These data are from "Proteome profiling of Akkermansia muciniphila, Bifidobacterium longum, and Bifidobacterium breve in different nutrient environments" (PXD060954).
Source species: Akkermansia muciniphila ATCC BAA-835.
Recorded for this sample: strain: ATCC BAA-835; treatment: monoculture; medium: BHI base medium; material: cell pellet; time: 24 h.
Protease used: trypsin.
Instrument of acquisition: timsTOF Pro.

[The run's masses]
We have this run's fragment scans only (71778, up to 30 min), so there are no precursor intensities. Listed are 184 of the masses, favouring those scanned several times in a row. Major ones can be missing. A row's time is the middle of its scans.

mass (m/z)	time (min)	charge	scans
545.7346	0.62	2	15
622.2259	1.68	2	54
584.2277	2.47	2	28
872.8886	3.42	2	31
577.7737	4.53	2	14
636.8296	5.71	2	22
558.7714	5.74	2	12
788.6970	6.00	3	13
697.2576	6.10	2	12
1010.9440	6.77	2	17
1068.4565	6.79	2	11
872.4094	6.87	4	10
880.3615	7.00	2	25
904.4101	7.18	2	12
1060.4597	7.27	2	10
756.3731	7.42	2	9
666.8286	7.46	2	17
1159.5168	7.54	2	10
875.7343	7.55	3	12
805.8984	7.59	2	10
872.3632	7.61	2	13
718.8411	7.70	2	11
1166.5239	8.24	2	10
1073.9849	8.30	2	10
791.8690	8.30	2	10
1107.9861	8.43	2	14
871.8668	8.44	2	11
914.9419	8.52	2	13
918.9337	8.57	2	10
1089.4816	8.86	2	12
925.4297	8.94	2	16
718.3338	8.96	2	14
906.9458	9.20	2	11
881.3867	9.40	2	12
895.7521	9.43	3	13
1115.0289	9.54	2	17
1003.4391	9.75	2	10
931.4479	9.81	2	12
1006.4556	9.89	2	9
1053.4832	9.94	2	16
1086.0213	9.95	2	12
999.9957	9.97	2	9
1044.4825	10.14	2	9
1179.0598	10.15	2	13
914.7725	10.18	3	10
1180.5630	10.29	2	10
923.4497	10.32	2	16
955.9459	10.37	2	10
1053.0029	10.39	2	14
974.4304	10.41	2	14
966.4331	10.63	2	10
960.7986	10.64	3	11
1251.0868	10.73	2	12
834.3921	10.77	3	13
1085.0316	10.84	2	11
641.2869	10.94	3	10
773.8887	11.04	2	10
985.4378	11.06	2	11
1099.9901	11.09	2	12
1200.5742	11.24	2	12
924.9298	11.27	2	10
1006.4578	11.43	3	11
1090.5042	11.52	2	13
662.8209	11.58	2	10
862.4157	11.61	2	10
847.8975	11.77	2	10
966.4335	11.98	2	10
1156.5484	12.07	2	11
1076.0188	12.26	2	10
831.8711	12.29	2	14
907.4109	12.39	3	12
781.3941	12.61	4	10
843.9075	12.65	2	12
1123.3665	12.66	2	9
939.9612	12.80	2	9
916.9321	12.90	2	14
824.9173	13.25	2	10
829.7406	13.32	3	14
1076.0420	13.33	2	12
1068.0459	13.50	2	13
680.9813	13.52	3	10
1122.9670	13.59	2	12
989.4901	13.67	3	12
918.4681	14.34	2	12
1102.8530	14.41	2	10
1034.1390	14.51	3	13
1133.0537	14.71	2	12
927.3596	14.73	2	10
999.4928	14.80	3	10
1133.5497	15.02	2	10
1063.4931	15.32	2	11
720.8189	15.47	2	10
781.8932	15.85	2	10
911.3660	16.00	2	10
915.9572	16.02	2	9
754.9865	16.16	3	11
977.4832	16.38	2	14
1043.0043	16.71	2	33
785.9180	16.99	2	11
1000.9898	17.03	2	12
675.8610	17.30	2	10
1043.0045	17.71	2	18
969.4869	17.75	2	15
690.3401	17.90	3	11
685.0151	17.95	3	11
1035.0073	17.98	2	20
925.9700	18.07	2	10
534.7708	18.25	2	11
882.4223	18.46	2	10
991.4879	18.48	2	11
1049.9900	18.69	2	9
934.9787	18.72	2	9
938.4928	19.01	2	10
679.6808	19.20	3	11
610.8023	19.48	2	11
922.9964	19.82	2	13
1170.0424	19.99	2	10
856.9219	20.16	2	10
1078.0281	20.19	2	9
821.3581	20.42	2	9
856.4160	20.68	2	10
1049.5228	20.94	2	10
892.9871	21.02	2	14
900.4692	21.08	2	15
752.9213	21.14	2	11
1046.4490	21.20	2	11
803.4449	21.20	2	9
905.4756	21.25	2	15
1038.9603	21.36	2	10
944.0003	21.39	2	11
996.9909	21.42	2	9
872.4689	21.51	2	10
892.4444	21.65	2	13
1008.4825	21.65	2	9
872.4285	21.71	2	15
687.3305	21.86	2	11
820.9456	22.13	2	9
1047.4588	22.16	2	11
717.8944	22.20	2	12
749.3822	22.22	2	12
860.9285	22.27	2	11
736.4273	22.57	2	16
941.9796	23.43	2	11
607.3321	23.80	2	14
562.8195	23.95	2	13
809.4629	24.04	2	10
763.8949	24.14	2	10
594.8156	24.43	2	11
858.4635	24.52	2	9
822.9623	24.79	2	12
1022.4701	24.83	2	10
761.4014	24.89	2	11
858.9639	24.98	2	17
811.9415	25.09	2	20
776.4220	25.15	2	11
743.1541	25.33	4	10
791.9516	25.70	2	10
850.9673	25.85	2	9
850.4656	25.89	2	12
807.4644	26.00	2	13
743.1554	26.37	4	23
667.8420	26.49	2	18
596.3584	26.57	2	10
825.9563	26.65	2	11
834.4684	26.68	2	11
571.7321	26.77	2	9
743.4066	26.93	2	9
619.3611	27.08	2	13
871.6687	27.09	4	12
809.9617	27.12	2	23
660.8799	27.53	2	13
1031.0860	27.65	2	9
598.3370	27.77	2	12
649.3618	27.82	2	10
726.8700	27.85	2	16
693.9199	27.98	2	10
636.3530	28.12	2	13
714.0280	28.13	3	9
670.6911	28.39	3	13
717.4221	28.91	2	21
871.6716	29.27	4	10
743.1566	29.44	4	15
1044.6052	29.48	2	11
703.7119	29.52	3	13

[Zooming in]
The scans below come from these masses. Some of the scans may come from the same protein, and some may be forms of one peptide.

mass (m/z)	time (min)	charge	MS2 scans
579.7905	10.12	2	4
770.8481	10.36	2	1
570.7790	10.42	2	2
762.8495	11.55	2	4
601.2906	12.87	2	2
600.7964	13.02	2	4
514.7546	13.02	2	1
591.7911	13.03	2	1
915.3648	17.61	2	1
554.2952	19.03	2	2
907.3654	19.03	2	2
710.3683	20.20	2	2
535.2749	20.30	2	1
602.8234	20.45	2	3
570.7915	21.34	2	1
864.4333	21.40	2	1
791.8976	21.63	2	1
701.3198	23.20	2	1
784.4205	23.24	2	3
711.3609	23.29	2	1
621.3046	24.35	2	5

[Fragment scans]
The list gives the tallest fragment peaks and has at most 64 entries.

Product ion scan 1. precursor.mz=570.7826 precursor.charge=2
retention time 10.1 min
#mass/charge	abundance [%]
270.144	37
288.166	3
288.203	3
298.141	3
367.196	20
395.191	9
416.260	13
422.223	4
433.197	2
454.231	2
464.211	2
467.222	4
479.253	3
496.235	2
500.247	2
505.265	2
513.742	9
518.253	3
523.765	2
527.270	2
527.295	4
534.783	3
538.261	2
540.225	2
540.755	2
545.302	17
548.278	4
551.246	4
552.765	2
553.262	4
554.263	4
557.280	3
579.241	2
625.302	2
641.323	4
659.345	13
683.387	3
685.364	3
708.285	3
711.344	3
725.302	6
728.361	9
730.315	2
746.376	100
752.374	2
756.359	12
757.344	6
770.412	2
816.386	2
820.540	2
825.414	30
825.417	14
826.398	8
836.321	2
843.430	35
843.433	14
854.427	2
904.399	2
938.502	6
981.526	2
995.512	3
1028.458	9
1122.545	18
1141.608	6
Peptide matches:
  SD[Dehydrated]IPSNEQIR, probability 50%
  S[Dehydrated]DIPSNEQIR, probability 20%
Marked peaks under the best match: 746.376 [y6], 270.144 [a3], 367.196 [a4], 545.302 [y4], 825.417 [y7-18], 843.433 [y7], 659.345 [y5], 416.260 [y3], 728.361 [y6-18], 395.191 [b4], 826.398 [y7-17], 725.302 [b7], 938.502 [y8-18], 422.223 [y7^2], 527.295 [y4-18], 708.285 [b7-17], 298.141 [b3], 288.203 [y2], 579.241 [b6-17], 527.270 [y9^2], 464.211 [b5-18]

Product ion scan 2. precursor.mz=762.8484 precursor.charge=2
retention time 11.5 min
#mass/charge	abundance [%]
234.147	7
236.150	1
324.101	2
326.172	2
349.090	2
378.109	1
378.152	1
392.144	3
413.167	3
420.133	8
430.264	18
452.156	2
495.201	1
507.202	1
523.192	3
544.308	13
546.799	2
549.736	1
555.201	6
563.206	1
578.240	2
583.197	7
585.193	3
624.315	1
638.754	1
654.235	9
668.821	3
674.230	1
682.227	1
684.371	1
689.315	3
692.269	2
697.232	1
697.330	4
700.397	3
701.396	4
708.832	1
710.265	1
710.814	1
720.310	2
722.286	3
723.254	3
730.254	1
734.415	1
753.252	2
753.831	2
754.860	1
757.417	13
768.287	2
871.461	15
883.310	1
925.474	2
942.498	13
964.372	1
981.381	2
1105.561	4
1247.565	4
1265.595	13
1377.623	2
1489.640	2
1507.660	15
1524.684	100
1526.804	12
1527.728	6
Peptide matches:
  MGAC[Carbamidomethyl]YANGGVNPVSK, probability 99%
Marked peaks: 1524.684 [precursor], 430.264 [y4], 871.461 [y9], 544.308 [y5], 942.498 [y10], 757.417 [y8], 1265.595 [y12], 654.235 [b6], 420.133 [b4], 234.147 [y2], 583.197 [b5], 555.201 [a5], 1247.565 [y12-18], 1105.561 [y11], 697.330 [y14^2], 392.144 [a4], 700.397 [y7], 668.821 [y13^2], 981.381 [b10], 768.287 [b7], 925.474 [y10-17], 324.101 [int. C[Carbamidomethyl]Y], 753.831 [precursor-18^2], 452.156 [int. GAC[Carbamidomethyl]Y], 964.372 [b10-17]

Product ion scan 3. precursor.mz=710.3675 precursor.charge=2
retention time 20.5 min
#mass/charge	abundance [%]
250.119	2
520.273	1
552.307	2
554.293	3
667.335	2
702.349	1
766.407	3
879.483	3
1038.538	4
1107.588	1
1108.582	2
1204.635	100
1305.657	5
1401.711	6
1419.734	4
Peptide matches:
  NTPPMIVDLYTR, probability 99%
Marked peaks: 1204.635 [y10], 1305.657 [y11], 766.407 [y6], 879.483 [y7], 554.293 [y9^2], 667.335 [y5], 552.307 [y4], 1107.588 [y9]

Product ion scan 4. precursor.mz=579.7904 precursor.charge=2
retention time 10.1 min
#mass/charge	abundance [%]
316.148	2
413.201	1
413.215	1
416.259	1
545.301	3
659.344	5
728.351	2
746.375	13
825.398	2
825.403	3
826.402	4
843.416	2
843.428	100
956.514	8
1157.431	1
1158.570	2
Peptide matches:
  SDIPSNEQIR, probability 99%
Marked peaks: 843.428 [y7], 746.375 [y6], 956.514 [y8], 659.344 [y5], 826.402 [y7-17], 545.301 [y4], 316.148 [b3], 1158.570 [precursor], 416.259 [y3], 413.215 [y7-18^2], 413.201 [b4]

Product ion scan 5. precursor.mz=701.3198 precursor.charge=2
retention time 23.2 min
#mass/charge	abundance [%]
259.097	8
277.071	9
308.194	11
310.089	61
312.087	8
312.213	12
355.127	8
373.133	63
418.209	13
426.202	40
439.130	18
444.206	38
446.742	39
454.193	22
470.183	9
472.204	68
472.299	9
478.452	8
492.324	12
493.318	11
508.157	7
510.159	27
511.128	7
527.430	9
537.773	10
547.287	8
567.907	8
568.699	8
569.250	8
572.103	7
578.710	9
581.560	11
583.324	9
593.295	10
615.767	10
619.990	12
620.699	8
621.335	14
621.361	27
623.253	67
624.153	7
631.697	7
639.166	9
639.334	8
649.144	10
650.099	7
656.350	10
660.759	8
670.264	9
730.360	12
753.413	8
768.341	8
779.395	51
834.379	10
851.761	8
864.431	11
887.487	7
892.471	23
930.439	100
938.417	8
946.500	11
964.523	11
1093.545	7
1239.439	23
Peptide matches:
  EENVPPILAEMC[Carbamidomethyl], probability 99%
Marked peaks: 930.439 [y8], 472.204 [b4], 623.253 [y5], 373.133 [b3], 310.089 [y2], 779.395 [b7], 444.206 [a4], 510.159 [y4], 621.361 [int. PPILAE], 892.471 [b8], 454.193 [b4-18], 439.130 [y3], 308.194 [int. PPI], 946.500 [b9-17], 259.097 [b2], 355.127 [b3-18], 569.250 [b5]

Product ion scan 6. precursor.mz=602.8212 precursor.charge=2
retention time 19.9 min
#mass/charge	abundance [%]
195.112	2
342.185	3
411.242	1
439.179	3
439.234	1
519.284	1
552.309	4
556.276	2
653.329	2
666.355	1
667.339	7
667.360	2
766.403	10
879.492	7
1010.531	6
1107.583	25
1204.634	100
Against scan 3, the neutral mass is about 215.09 Da lighter. The peaks in common include scan 3's y4, y5, y7 and y9.
Peptide matches:
  PPMIVDLYTR, probability 99%
Marked peaks: 1204.634 [precursor], 1107.583 [y9], 766.403 [b7], 879.492 [y7], 667.339 [y5], 1010.531 [y8], 552.309 [y4], 342.185 [int. PMI], 653.329 [b6], 556.276 [int. PMIVD], 195.112 [b2], 439.234 [b4], 411.242 [a4]

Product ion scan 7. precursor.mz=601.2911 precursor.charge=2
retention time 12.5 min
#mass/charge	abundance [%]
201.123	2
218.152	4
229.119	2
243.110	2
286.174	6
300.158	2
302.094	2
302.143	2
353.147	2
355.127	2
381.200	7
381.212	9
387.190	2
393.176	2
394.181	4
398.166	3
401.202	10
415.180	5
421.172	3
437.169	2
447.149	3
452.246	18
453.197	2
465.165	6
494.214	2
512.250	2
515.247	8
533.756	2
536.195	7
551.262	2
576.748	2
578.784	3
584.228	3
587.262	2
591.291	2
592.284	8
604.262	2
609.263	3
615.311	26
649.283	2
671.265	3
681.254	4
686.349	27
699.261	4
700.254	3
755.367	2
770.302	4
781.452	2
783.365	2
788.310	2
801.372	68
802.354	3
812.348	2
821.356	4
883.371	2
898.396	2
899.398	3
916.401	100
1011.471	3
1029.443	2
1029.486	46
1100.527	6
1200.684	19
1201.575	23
Peptide matches:
  TALDN[Deamidated]AYAYAK, probability 99%
Marked peaks: 916.401 [y8], 801.372 [y7], 1029.486 [y9], 686.349 [y6], 615.311 [y5], 1201.575 [precursor], 452.246 [y4], 401.202 [b4], 381.212 [y3], 515.247 [y9^2], 592.284 [precursor-18^2], 1100.527 [y10], 286.174 [b3], 415.180 [int. ALDN[Deamidated]], 218.152 [y2], 821.356 [b8], 421.172 [int. N[Deamidated]AYA], 1011.471 [y9-18], 398.166 [int. YAY], 587.262 [b6], 229.119 [int. LD], 201.123 [y2-17], 898.396 [y8-18], 302.094 [int. DN[Deamidated]A]

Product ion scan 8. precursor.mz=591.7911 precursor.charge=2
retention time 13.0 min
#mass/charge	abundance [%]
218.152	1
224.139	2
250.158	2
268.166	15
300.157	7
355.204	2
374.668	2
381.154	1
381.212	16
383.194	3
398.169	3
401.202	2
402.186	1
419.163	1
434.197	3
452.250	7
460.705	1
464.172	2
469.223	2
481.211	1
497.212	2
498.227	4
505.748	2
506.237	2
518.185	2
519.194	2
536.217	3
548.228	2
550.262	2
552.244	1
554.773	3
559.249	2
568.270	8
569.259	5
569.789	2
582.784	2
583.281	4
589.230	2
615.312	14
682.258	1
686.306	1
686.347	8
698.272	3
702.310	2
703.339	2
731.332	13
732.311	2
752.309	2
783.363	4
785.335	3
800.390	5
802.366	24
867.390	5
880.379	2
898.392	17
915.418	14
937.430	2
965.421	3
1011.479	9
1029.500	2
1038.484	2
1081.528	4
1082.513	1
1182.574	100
Peptide matches:
  T[Dehydrated]ALDNAYAYAK, probability 35%
Marked peaks: 1182.574 [precursor], 802.366 [b8], 898.392 [y8-17], 381.212 [y3], 268.166 [b3], 615.312 [y5], 915.418 [y8], 731.332 [b7], 1011.479 [y9-17], 686.347 [y6], 568.270 [b6], 452.250 [y4], 300.157 [int. ALD], 800.390 [y7], 583.281 [precursor-17^2], 783.363 [y7-17], 1081.528 [y10-18], 383.194 [b4], 398.169 [int. YAY], 785.335 [b8-17], 506.237 [y9-17^2], 250.158 [b3-18], 703.339 [a7], 505.748 [y9-18^2], 550.262 [b6-18], 582.784 [precursor-18^2], 1082.513 [y10-17], 218.152 [y2]

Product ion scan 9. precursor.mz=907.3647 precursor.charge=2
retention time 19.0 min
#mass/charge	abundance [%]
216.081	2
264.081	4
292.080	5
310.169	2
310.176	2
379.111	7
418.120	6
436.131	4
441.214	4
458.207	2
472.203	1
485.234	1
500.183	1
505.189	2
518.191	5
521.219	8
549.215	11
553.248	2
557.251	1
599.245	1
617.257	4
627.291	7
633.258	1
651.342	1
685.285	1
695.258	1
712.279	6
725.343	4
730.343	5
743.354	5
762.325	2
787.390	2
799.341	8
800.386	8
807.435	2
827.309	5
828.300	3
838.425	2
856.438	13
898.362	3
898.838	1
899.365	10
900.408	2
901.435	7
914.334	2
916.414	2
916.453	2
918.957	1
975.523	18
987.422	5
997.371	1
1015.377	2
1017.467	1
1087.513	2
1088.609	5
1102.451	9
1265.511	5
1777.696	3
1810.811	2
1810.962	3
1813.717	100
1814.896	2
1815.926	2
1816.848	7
Peptide matches:
  C[Carbamidomethyl]MSGLYDSTGDWMYK, probability 99%
Marked peaks: 1813.717 [precursor], 549.215 [b5], 1102.451 [y9], 799.341 [y6], 521.219 [a5], 379.111 [b3], 627.291 [y4], 712.279 [b6], 418.120 [b4-18], 987.422 [y8], 1265.511 [y10], 292.080 [b2], 827.309 [b7], 264.081 [a2], 436.131 [b4], 441.214 [y3], 898.362 [precursor-18^2], 310.176 [y2], 914.334 [b8], 1015.377 [b9], 997.371 [b9-18], 898.838 [precursor-17^2], 633.258 [y10^2]

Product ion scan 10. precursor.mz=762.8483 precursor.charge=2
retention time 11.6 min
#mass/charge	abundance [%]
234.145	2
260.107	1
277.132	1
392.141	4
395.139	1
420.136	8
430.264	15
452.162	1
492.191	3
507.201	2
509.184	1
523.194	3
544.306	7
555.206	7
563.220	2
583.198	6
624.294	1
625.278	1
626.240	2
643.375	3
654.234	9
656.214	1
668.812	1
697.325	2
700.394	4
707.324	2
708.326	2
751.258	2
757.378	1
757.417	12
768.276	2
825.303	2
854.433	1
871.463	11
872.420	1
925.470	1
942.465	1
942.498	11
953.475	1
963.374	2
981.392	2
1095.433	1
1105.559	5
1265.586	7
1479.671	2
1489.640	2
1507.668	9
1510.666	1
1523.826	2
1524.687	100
The same precursor as scan 2 and at about the same time. Recurring here: that scan's y7, y8, y9, y10, y11, y12, y13^2 and y14^2.
Peptide matches:
  MGAC[Carbamidomethyl]YANGGVNPVSK, probability 99%
Marked peaks: 1524.687 [precursor], 430.264 [y4], 757.417 [y8], 871.463 [y9], 942.498 [y10], 654.234 [b6], 420.136 [b4], 544.306 [y5], 1265.586 [y12], 555.206 [a5], 583.198 [b5], 1105.559 [y11], 700.394 [y7], 392.141 [a4], 643.375 [y6], 768.276 [b7], 751.258 [b7-17], 697.325 [y14^2], 234.145 [y2], 981.392 [b10], 626.240 [a6], 963.374 [b10-18], 825.303 [b8], 668.812 [y13^2], 1095.433 [b11], 624.294 [y12-18^2], 854.433 [y9-17], 925.470 [y10-17], 260.107 [b3], 395.139 [int. AC[Carbamidomethyl]Y]

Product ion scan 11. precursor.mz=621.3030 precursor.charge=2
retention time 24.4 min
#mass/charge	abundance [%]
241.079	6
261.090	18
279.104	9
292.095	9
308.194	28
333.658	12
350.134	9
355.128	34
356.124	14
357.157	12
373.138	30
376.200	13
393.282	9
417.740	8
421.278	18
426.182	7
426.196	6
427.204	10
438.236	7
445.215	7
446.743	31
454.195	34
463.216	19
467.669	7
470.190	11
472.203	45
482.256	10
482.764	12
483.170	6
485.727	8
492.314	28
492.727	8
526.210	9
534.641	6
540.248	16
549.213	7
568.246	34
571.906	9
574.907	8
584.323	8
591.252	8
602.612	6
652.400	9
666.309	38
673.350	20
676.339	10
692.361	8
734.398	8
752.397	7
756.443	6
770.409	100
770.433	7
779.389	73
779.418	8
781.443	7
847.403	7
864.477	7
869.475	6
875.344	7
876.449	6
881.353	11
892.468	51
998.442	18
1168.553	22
Compared with scan 5, the neutral mass is about 160.03 Da lighter. Recurring here: scan 5's b3, b4, b7 and b8. Moved by the same mass: scan 5's y3 to 279.104 (y2 here), y4 to 350.134 (y3 here), y5 to 463.216 (y4 here), y8 to 770.409 (y7 here).
Peptide matches:
  EENVPPILAEM, probability 99%
Marked peaks: 770.409 [y7], 779.389 [b7], 892.468 [b8], 472.203 [b4], 666.309 [b6], 355.128 [b3-18], 454.195 [b4-18], 373.138 [b3], 308.194 [int. PPI], 492.314 [int. PPILA], 673.350 [y6], 463.216 [y4], 261.090 [y2-18], 421.278 [int. PPIL], 350.134 [y3], 279.104 [y2], 752.397 [y7-18], 864.477 [a8], 445.215 [y4-18], 869.475 [y8], 241.079 [b2-18]

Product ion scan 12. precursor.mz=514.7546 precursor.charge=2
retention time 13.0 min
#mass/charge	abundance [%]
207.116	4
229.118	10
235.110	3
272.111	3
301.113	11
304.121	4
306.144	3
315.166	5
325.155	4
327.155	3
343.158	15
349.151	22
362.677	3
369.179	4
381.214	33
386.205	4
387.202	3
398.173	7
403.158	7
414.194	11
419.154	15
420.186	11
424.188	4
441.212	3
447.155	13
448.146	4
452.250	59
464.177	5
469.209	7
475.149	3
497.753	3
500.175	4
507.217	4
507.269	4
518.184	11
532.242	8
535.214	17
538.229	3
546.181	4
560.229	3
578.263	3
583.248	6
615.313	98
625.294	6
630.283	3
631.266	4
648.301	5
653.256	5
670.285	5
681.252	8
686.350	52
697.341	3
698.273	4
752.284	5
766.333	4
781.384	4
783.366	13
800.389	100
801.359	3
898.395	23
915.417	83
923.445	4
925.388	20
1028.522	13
Relative to scan 7, the neutral mass is about 173.07 Da lighter. The peaks in common include scan 7's y3, y4, y5 and y6. Shifted by that mass: that scan's b6 to 414.194 (b4 here).
Peptide matches:
  LDNAYAYAK, probability 99%
Marked peaks: 800.389 [y7], 615.313 [y5], 915.417 [y8], 452.250 [y4], 686.350 [y6], 381.214 [y3], 898.395 [y8-17], 349.151 [int. NAY], 343.158 [b3], 783.366 [y7-17], 301.113 [int. DNA], 414.194 [b4], 420.186 [int. NAYA], 229.118 [b2], 469.209 [int. AYAY], 398.173 [int. YAY], 464.177 [int. DNAY], 315.166 [a3], 648.301 [b6], 631.266 [b6-17], 325.155 [b3-18], 386.205 [a4], 630.283 [b6-18], 560.229 [b5-17], 306.144 [int. AYA]

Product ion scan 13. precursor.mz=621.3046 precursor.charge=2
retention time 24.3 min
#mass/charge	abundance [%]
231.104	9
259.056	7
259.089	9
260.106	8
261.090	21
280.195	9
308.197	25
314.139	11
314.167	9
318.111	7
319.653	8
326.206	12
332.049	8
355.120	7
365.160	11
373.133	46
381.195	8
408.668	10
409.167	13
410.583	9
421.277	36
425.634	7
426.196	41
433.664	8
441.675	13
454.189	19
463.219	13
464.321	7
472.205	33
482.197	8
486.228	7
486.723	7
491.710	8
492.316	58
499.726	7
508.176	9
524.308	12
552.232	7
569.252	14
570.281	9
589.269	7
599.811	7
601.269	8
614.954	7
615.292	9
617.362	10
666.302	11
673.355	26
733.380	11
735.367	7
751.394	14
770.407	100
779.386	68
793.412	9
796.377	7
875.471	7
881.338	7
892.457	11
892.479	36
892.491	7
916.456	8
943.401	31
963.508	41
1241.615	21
Same precursor as scan 11 and at about the same time. The peaks in common include scan 11's b3, b4, b6, b7, b8, y4, y6 and y7.
Peptide matches:
  EENVPPILAEM, probability 99%
Marked peaks: 770.407 [y7], 779.386 [b7], 492.316 [int. PPILA], 373.133 [b3], 963.508 [b9], 892.479 [b8], 421.277 [int. PPIL], 472.205 [b4], 673.355 [y6], 308.197 [int. PPI], 261.090 [y2-18], 454.189 [b4-18], 569.252 [b5], 751.394 [a7], 463.219 [y4], 524.308 [int. PILAE], 666.302 [b6], 259.089 [b2], 314.167 [int. LAE], 355.120 [b3-18], 552.232 [b5-17]

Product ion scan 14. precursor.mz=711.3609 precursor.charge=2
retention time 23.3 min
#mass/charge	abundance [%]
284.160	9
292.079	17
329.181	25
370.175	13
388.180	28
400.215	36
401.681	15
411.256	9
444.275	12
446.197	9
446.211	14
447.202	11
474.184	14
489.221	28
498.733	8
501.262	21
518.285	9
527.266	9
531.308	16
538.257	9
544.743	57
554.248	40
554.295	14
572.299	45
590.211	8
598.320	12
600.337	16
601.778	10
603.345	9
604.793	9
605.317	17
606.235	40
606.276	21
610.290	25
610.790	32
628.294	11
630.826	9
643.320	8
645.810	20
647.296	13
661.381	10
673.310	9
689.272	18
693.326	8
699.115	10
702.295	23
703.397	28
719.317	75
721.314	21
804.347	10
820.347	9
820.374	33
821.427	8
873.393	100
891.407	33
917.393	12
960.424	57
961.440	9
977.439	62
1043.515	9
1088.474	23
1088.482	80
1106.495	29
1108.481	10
Peptide matches:
  MC[Carbamidomethyl]SLNITASQLAL, probability 99%
Marked peaks: 873.393 [b8-18], 1088.482 [b10-18], 719.317 [b6], 960.424 [b9-18], 606.235 [b5], 400.215 [int. NITA], 820.374 [b7], 891.407 [b8], 1106.495 [b10], 703.397 [y7], 388.180 [int. TASQ], 329.181 [int. NIT], 702.295 [b6-17], 292.079 [b2], 531.308 [y5], 474.184 [b4-18], 444.275 [y4]

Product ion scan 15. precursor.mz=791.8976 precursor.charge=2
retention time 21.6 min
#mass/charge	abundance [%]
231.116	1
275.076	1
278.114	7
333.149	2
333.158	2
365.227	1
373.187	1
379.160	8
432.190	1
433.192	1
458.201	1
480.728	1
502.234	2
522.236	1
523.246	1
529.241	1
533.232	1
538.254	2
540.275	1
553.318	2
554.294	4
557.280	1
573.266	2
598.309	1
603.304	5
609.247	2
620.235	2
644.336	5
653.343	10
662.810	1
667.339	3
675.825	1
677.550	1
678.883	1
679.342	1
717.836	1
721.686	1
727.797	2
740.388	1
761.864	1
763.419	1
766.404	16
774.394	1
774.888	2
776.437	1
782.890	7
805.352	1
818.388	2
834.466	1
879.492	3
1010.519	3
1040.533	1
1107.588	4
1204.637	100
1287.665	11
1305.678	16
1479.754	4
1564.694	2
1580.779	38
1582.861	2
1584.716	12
Against scan 3, the neutral mass is about 163.06 Da heavier. Recurring here: that scan's y5, y6, y7, y9, y9^2, y10 and y11.
Peptide matches:
  YNTPPMIVDLYTR, probability 99%
Marked peaks: 1204.637 [y10], 1305.678 [y11], 766.404 [y6], 1287.665 [y11-18], 653.343 [y11^2], 379.160 [b3], 278.114 [b2], 782.890 [precursor-18^2], 644.336 [y11-18^2], 554.294 [y9^2], 1107.588 [y9], 879.492 [y7], 667.339 [y5], 1010.519 [y8], 573.266 [b5], 458.201 [b4-18]

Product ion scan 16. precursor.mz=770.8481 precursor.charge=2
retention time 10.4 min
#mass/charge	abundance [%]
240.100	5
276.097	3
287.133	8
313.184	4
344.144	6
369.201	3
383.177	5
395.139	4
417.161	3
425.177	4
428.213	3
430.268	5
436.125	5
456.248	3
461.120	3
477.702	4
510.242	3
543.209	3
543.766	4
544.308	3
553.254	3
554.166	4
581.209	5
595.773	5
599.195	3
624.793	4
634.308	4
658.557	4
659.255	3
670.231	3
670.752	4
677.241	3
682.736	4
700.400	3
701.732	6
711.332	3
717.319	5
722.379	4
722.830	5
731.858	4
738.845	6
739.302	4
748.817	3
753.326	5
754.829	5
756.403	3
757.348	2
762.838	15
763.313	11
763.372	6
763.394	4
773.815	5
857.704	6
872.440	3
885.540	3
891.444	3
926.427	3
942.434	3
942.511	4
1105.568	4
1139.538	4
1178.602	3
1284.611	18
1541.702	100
Against scan 2, the neutral mass is about 16.00 Da heavier. The peaks in common include that scan's y4, y5, y7, y10 and y11. Shifted by that mass: scan 2's b4 to 436.125, b5 to 599.195, b6 to 670.231.
Peptide matches:
  M[Oxidation]GAC[Carbamidomethyl]YANGGVNPVSK, probability 85%
Marked peaks: 738.845 [precursor-64^2], 430.268 [y4], 436.125 [b4], 1105.568 [y11], 942.511 [y10], 624.793 [y12-17^2], 276.097 [b3], 599.195 [b5], 700.400 [y7], 670.231 [b6], 544.308 [y5]

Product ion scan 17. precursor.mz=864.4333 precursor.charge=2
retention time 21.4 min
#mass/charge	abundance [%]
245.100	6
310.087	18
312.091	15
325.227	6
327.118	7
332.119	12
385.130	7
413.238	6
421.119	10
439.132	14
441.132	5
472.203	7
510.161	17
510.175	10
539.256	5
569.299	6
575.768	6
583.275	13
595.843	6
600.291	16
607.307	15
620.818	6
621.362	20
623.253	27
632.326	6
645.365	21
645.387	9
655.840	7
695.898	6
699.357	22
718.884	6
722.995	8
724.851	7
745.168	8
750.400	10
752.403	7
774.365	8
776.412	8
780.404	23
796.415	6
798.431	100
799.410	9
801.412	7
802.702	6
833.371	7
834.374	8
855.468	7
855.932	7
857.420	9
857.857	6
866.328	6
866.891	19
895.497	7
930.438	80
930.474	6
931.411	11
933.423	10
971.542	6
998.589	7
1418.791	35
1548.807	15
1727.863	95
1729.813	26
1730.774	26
Against scan 5, the neutral mass is about 326.23 Da heavier. Recurring here: scan 5's y2, y3, y5 and y8. Moved by the same mass: scan 5's b3 to 699.357 (b6 here), b4 to 798.431 (b7 here), b5 to 895.497 (b8 here).
Peptide matches:
  VVKEENVPPILAEMC[Carbamidomethyl], probability 99%
Marked peaks: 798.431 [b7], 1727.863 [precursor], 930.438 [y8], 1418.791 [b13], 623.253 [y5], 699.357 [b6], 621.362 [int. PPILAE], 310.087 [y2], 439.132 [y3], 510.175 [y4], 421.119 [y3-18], 645.387 [b12^2], 895.497 [b8], 855.932 [precursor-17^2], 472.203 [int. EENV]

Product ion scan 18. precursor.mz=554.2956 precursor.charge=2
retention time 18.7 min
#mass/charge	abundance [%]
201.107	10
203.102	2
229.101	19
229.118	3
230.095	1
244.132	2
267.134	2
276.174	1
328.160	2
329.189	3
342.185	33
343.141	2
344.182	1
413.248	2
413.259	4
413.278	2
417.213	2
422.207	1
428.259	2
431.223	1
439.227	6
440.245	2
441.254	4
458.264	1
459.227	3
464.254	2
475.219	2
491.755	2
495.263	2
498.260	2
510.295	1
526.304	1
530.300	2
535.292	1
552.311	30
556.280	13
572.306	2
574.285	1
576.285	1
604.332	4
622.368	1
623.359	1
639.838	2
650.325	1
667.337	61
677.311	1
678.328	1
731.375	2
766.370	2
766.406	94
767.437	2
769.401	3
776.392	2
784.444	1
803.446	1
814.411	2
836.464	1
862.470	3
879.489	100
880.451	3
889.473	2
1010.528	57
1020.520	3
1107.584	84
Compared with scan 6, this peptide measures about 97.05 Da lighter. Recurring here: that scan's y4, y5, y7 and y8. Shifted by that mass: scan 6's b4 to 342.185 (b3 here), b6 to 556.280 (b5 here).
Peptide matches:
  PMIVDLYTR, probability 99%
Marked peaks: 879.489 [y7], 766.406 [y6], 1107.584 [precursor], 667.337 [y5], 1010.528 [y8], 342.185 [b3], 552.311 [y4], 229.101 [b2], 556.280 [b5], 201.107 [a2], 439.227 [y3], 413.259 [a4], 441.254 [b4], 862.470 [y7-17], 229.118 [int. DL], 459.227 [int. MIVD], 814.411 [b7-18], 440.245 [y7^2], 422.207 [y3-17], 535.292 [y4-17]

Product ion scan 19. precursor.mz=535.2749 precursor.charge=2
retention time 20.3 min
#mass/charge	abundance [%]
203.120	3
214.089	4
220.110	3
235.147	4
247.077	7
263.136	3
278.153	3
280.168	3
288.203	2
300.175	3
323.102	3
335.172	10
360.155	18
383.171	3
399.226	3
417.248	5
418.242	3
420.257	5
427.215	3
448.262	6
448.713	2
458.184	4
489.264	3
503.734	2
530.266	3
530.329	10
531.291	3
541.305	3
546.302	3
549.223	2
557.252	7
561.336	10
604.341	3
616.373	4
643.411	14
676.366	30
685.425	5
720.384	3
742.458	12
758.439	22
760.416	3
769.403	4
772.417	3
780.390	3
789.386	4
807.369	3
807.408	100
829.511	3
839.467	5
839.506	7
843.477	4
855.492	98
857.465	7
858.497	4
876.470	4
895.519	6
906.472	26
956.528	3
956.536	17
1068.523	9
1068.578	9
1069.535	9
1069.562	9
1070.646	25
Peptide matches:
  YVMDLIGMK, probability 99%
Marked peaks: 807.408 [y7], 676.366 [y6], 906.472 [y8], 360.155 [int. MDL], 561.336 [y5], 335.172 [y3], 1069.535 [precursor], 448.262 [y4], 789.386 [y7-18], 235.147 [a2], 263.136 [b2], 278.153 [y2]

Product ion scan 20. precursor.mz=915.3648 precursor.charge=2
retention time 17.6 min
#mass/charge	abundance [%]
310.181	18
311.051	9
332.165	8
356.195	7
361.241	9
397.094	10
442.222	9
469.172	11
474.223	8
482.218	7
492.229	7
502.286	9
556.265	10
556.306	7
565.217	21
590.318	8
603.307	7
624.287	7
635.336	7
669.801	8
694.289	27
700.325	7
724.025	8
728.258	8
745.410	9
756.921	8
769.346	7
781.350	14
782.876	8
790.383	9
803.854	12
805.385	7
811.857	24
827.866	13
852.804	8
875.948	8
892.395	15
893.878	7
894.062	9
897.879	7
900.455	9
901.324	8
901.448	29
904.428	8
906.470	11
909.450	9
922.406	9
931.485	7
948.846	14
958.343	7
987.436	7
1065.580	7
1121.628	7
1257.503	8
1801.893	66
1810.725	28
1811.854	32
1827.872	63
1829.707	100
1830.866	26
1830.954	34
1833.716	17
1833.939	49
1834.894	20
Peptide matches:
  C[Carbamidomethyl]M[Oxidation]SGLYDSTGDWMYK, probability 35%
Marked peaks: 1829.707 [precursor], 565.217 [b5], 310.181 [y2], 987.436 [y8]

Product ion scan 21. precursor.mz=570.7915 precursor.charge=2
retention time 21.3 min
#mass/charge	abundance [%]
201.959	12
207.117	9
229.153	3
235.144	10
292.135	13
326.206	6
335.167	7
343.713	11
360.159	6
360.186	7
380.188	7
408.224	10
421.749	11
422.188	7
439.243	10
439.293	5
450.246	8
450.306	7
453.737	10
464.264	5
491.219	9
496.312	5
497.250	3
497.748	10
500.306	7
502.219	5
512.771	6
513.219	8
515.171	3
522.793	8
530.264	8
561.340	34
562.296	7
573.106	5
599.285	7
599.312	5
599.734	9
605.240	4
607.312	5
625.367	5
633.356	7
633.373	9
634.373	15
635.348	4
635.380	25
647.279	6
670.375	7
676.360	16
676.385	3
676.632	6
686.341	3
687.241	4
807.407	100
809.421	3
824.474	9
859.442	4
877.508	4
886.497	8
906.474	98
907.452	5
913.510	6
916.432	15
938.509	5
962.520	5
Compared with scan 19, the neutral mass is about 71.03 Da heavier. The peaks in common include that scan's y5, y6, y7 and y8.
Peptide matches:
  AYVMDLIGMK, probability 80%
Marked peaks: 807.407 [y7], 906.474 [y8], 561.340 [y5], 676.360 [y6], 453.737 [y8^2], 360.159 [int. MDL]

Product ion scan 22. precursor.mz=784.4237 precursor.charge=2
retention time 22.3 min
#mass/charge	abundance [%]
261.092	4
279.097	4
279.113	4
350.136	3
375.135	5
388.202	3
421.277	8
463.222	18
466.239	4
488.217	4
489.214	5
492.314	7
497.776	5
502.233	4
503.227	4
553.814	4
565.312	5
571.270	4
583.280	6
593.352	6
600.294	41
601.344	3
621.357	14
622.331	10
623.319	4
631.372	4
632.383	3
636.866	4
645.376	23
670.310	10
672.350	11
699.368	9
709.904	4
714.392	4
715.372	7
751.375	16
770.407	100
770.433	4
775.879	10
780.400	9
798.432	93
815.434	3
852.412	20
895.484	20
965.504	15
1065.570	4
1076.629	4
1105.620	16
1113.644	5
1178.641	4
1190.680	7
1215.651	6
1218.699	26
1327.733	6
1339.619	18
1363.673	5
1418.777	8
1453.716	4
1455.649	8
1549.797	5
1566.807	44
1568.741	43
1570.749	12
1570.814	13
Relative to scan 17, the neutral mass is about 160.02 Da lighter. Shared peaks include scan 17's b6, b7, b8, b12^2 and b13. Shifted by that mass: that scan's y5 to 463.222 (y4 here), y8 to 770.407 (y7 here).
Peptide matches:
  VVKEENVPPILAEM, probability 99%
Marked peaks: 770.407 [y7], 798.432 [b7], 1218.699 [b11], 645.376 [b12^2], 895.484 [b8], 463.222 [y4], 1105.620 [b10], 965.504 [y9-18], 621.357 [int. PPILAE], 699.368 [b6], 421.277 [int. PPIL], 1418.777 [b13], 492.314 [int. PPILA], 279.097 [y2], 709.904 [b13^2], 770.433 [a7], 636.866 [b12-17^2], 261.092 [y2-18], 350.136 [y3], 601.344 [b11-17^2]

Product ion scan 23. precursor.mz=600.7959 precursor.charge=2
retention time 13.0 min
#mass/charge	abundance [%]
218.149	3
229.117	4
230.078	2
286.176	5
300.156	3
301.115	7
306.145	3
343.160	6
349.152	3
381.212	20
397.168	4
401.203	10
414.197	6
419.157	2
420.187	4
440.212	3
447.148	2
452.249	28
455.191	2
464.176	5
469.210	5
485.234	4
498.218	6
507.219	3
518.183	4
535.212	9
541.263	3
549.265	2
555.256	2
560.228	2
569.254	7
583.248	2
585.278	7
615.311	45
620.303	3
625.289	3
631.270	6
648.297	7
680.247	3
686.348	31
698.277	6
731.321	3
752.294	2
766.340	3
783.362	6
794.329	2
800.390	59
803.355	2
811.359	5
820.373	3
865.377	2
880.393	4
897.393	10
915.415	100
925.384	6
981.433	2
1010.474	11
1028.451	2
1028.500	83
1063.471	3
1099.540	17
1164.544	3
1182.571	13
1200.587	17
Relative to scan 7, the neutral mass is about 0.99 Da lighter. Shared peaks include that scan's b3, b4, y2, y3, y4, y5 and y6. Moved by the same mass: scan 7's b8 to 820.373, y7 to 800.390, y8 to 915.415, y9 to 1028.500, y10 to 1099.540.
Peptide matches:
  TALDNAYAYAK, probability 99%
Marked peaks: 915.415 [y8], 1028.500 [y9], 800.390 [y7], 615.311 [y5], 686.348 [y6], 452.249 [y4], 381.212 [y3], 1099.540 [y10], 1200.587 [precursor], 401.203 [b4], 569.254 [b6-17], 301.115 [int. DNA], 343.160 [int. LDN], 783.362 [y7-17], 498.218 [b5-17], 414.197 [int. ALDN], 464.176 [int. DNAY], 286.176 [b3], 420.187 [int. NAYA], 229.117 [int. LD], 218.149 [y2], 541.263 [y10-18^2], 820.373 [b8], 306.145 [int. AYA], 300.156 [int. ALD], 803.355 [b8-17], 230.078 [int. DN]

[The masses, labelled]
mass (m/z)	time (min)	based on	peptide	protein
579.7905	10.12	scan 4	SDIPSNEQIR	glsA
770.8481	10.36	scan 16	M[Oxidation]GAC[Carbamidomethyl]YANGGVNPVSK	glsA
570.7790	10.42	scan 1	SD[Dehydrated]IPSNEQIR (only a guess)	glsA, if the peptide is right
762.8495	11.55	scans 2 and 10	MGAC[Carbamidomethyl]YANGGVNPVSK	glsA
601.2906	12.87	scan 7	TALDN[Deamidated]AYAYAK	glsA
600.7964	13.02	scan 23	TALDNAYAYAK	glsA
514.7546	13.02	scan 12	LDNAYAYAK	glsA
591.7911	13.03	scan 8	T[Dehydrated]ALDNAYAYAK (only a guess)	glsA, if the peptide is right
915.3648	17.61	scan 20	C[Carbamidomethyl]M[Oxidation]SGLYDSTGDWMYK (only a guess)	glsA, if the peptide is right
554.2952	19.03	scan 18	PMIVDLYTR	glsA
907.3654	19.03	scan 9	C[Carbamidomethyl]MSGLYDSTGDWMYK	glsA
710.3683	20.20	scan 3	NTPPMIVDLYTR	glsA
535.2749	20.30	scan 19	YVMDLIGMK	glsA
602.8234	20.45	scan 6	PPMIVDLYTR	glsA
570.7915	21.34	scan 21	AYVMDLIGMK (uncertain)	glsA, if the peptide is right
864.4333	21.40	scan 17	VVKEENVPPILAEMC[Carbamidomethyl]	glsA
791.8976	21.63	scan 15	YNTPPMIVDLYTR	glsA
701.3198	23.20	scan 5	EENVPPILAEMC[Carbamidomethyl]	glsA
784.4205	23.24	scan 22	VVKEENVPPILAEM	glsA
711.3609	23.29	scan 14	MC[Carbamidomethyl]SLNITASQLAL	glsA
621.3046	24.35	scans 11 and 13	EENVPPILAEM	glsA

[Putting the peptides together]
- Scans 2, 3, 4, 5, 6, 7, 9, 10, 11, 12, 13, 14, 15, 16, 17, 18, 19, 22 and 23: 15 peptides of Glutaminase (glsA, B2UL96). These scans cover residues 2-22, 78-86, 185-225 and 228-256 of its 313 residues. Scans 1, 8, 20 and 21 may belong here too.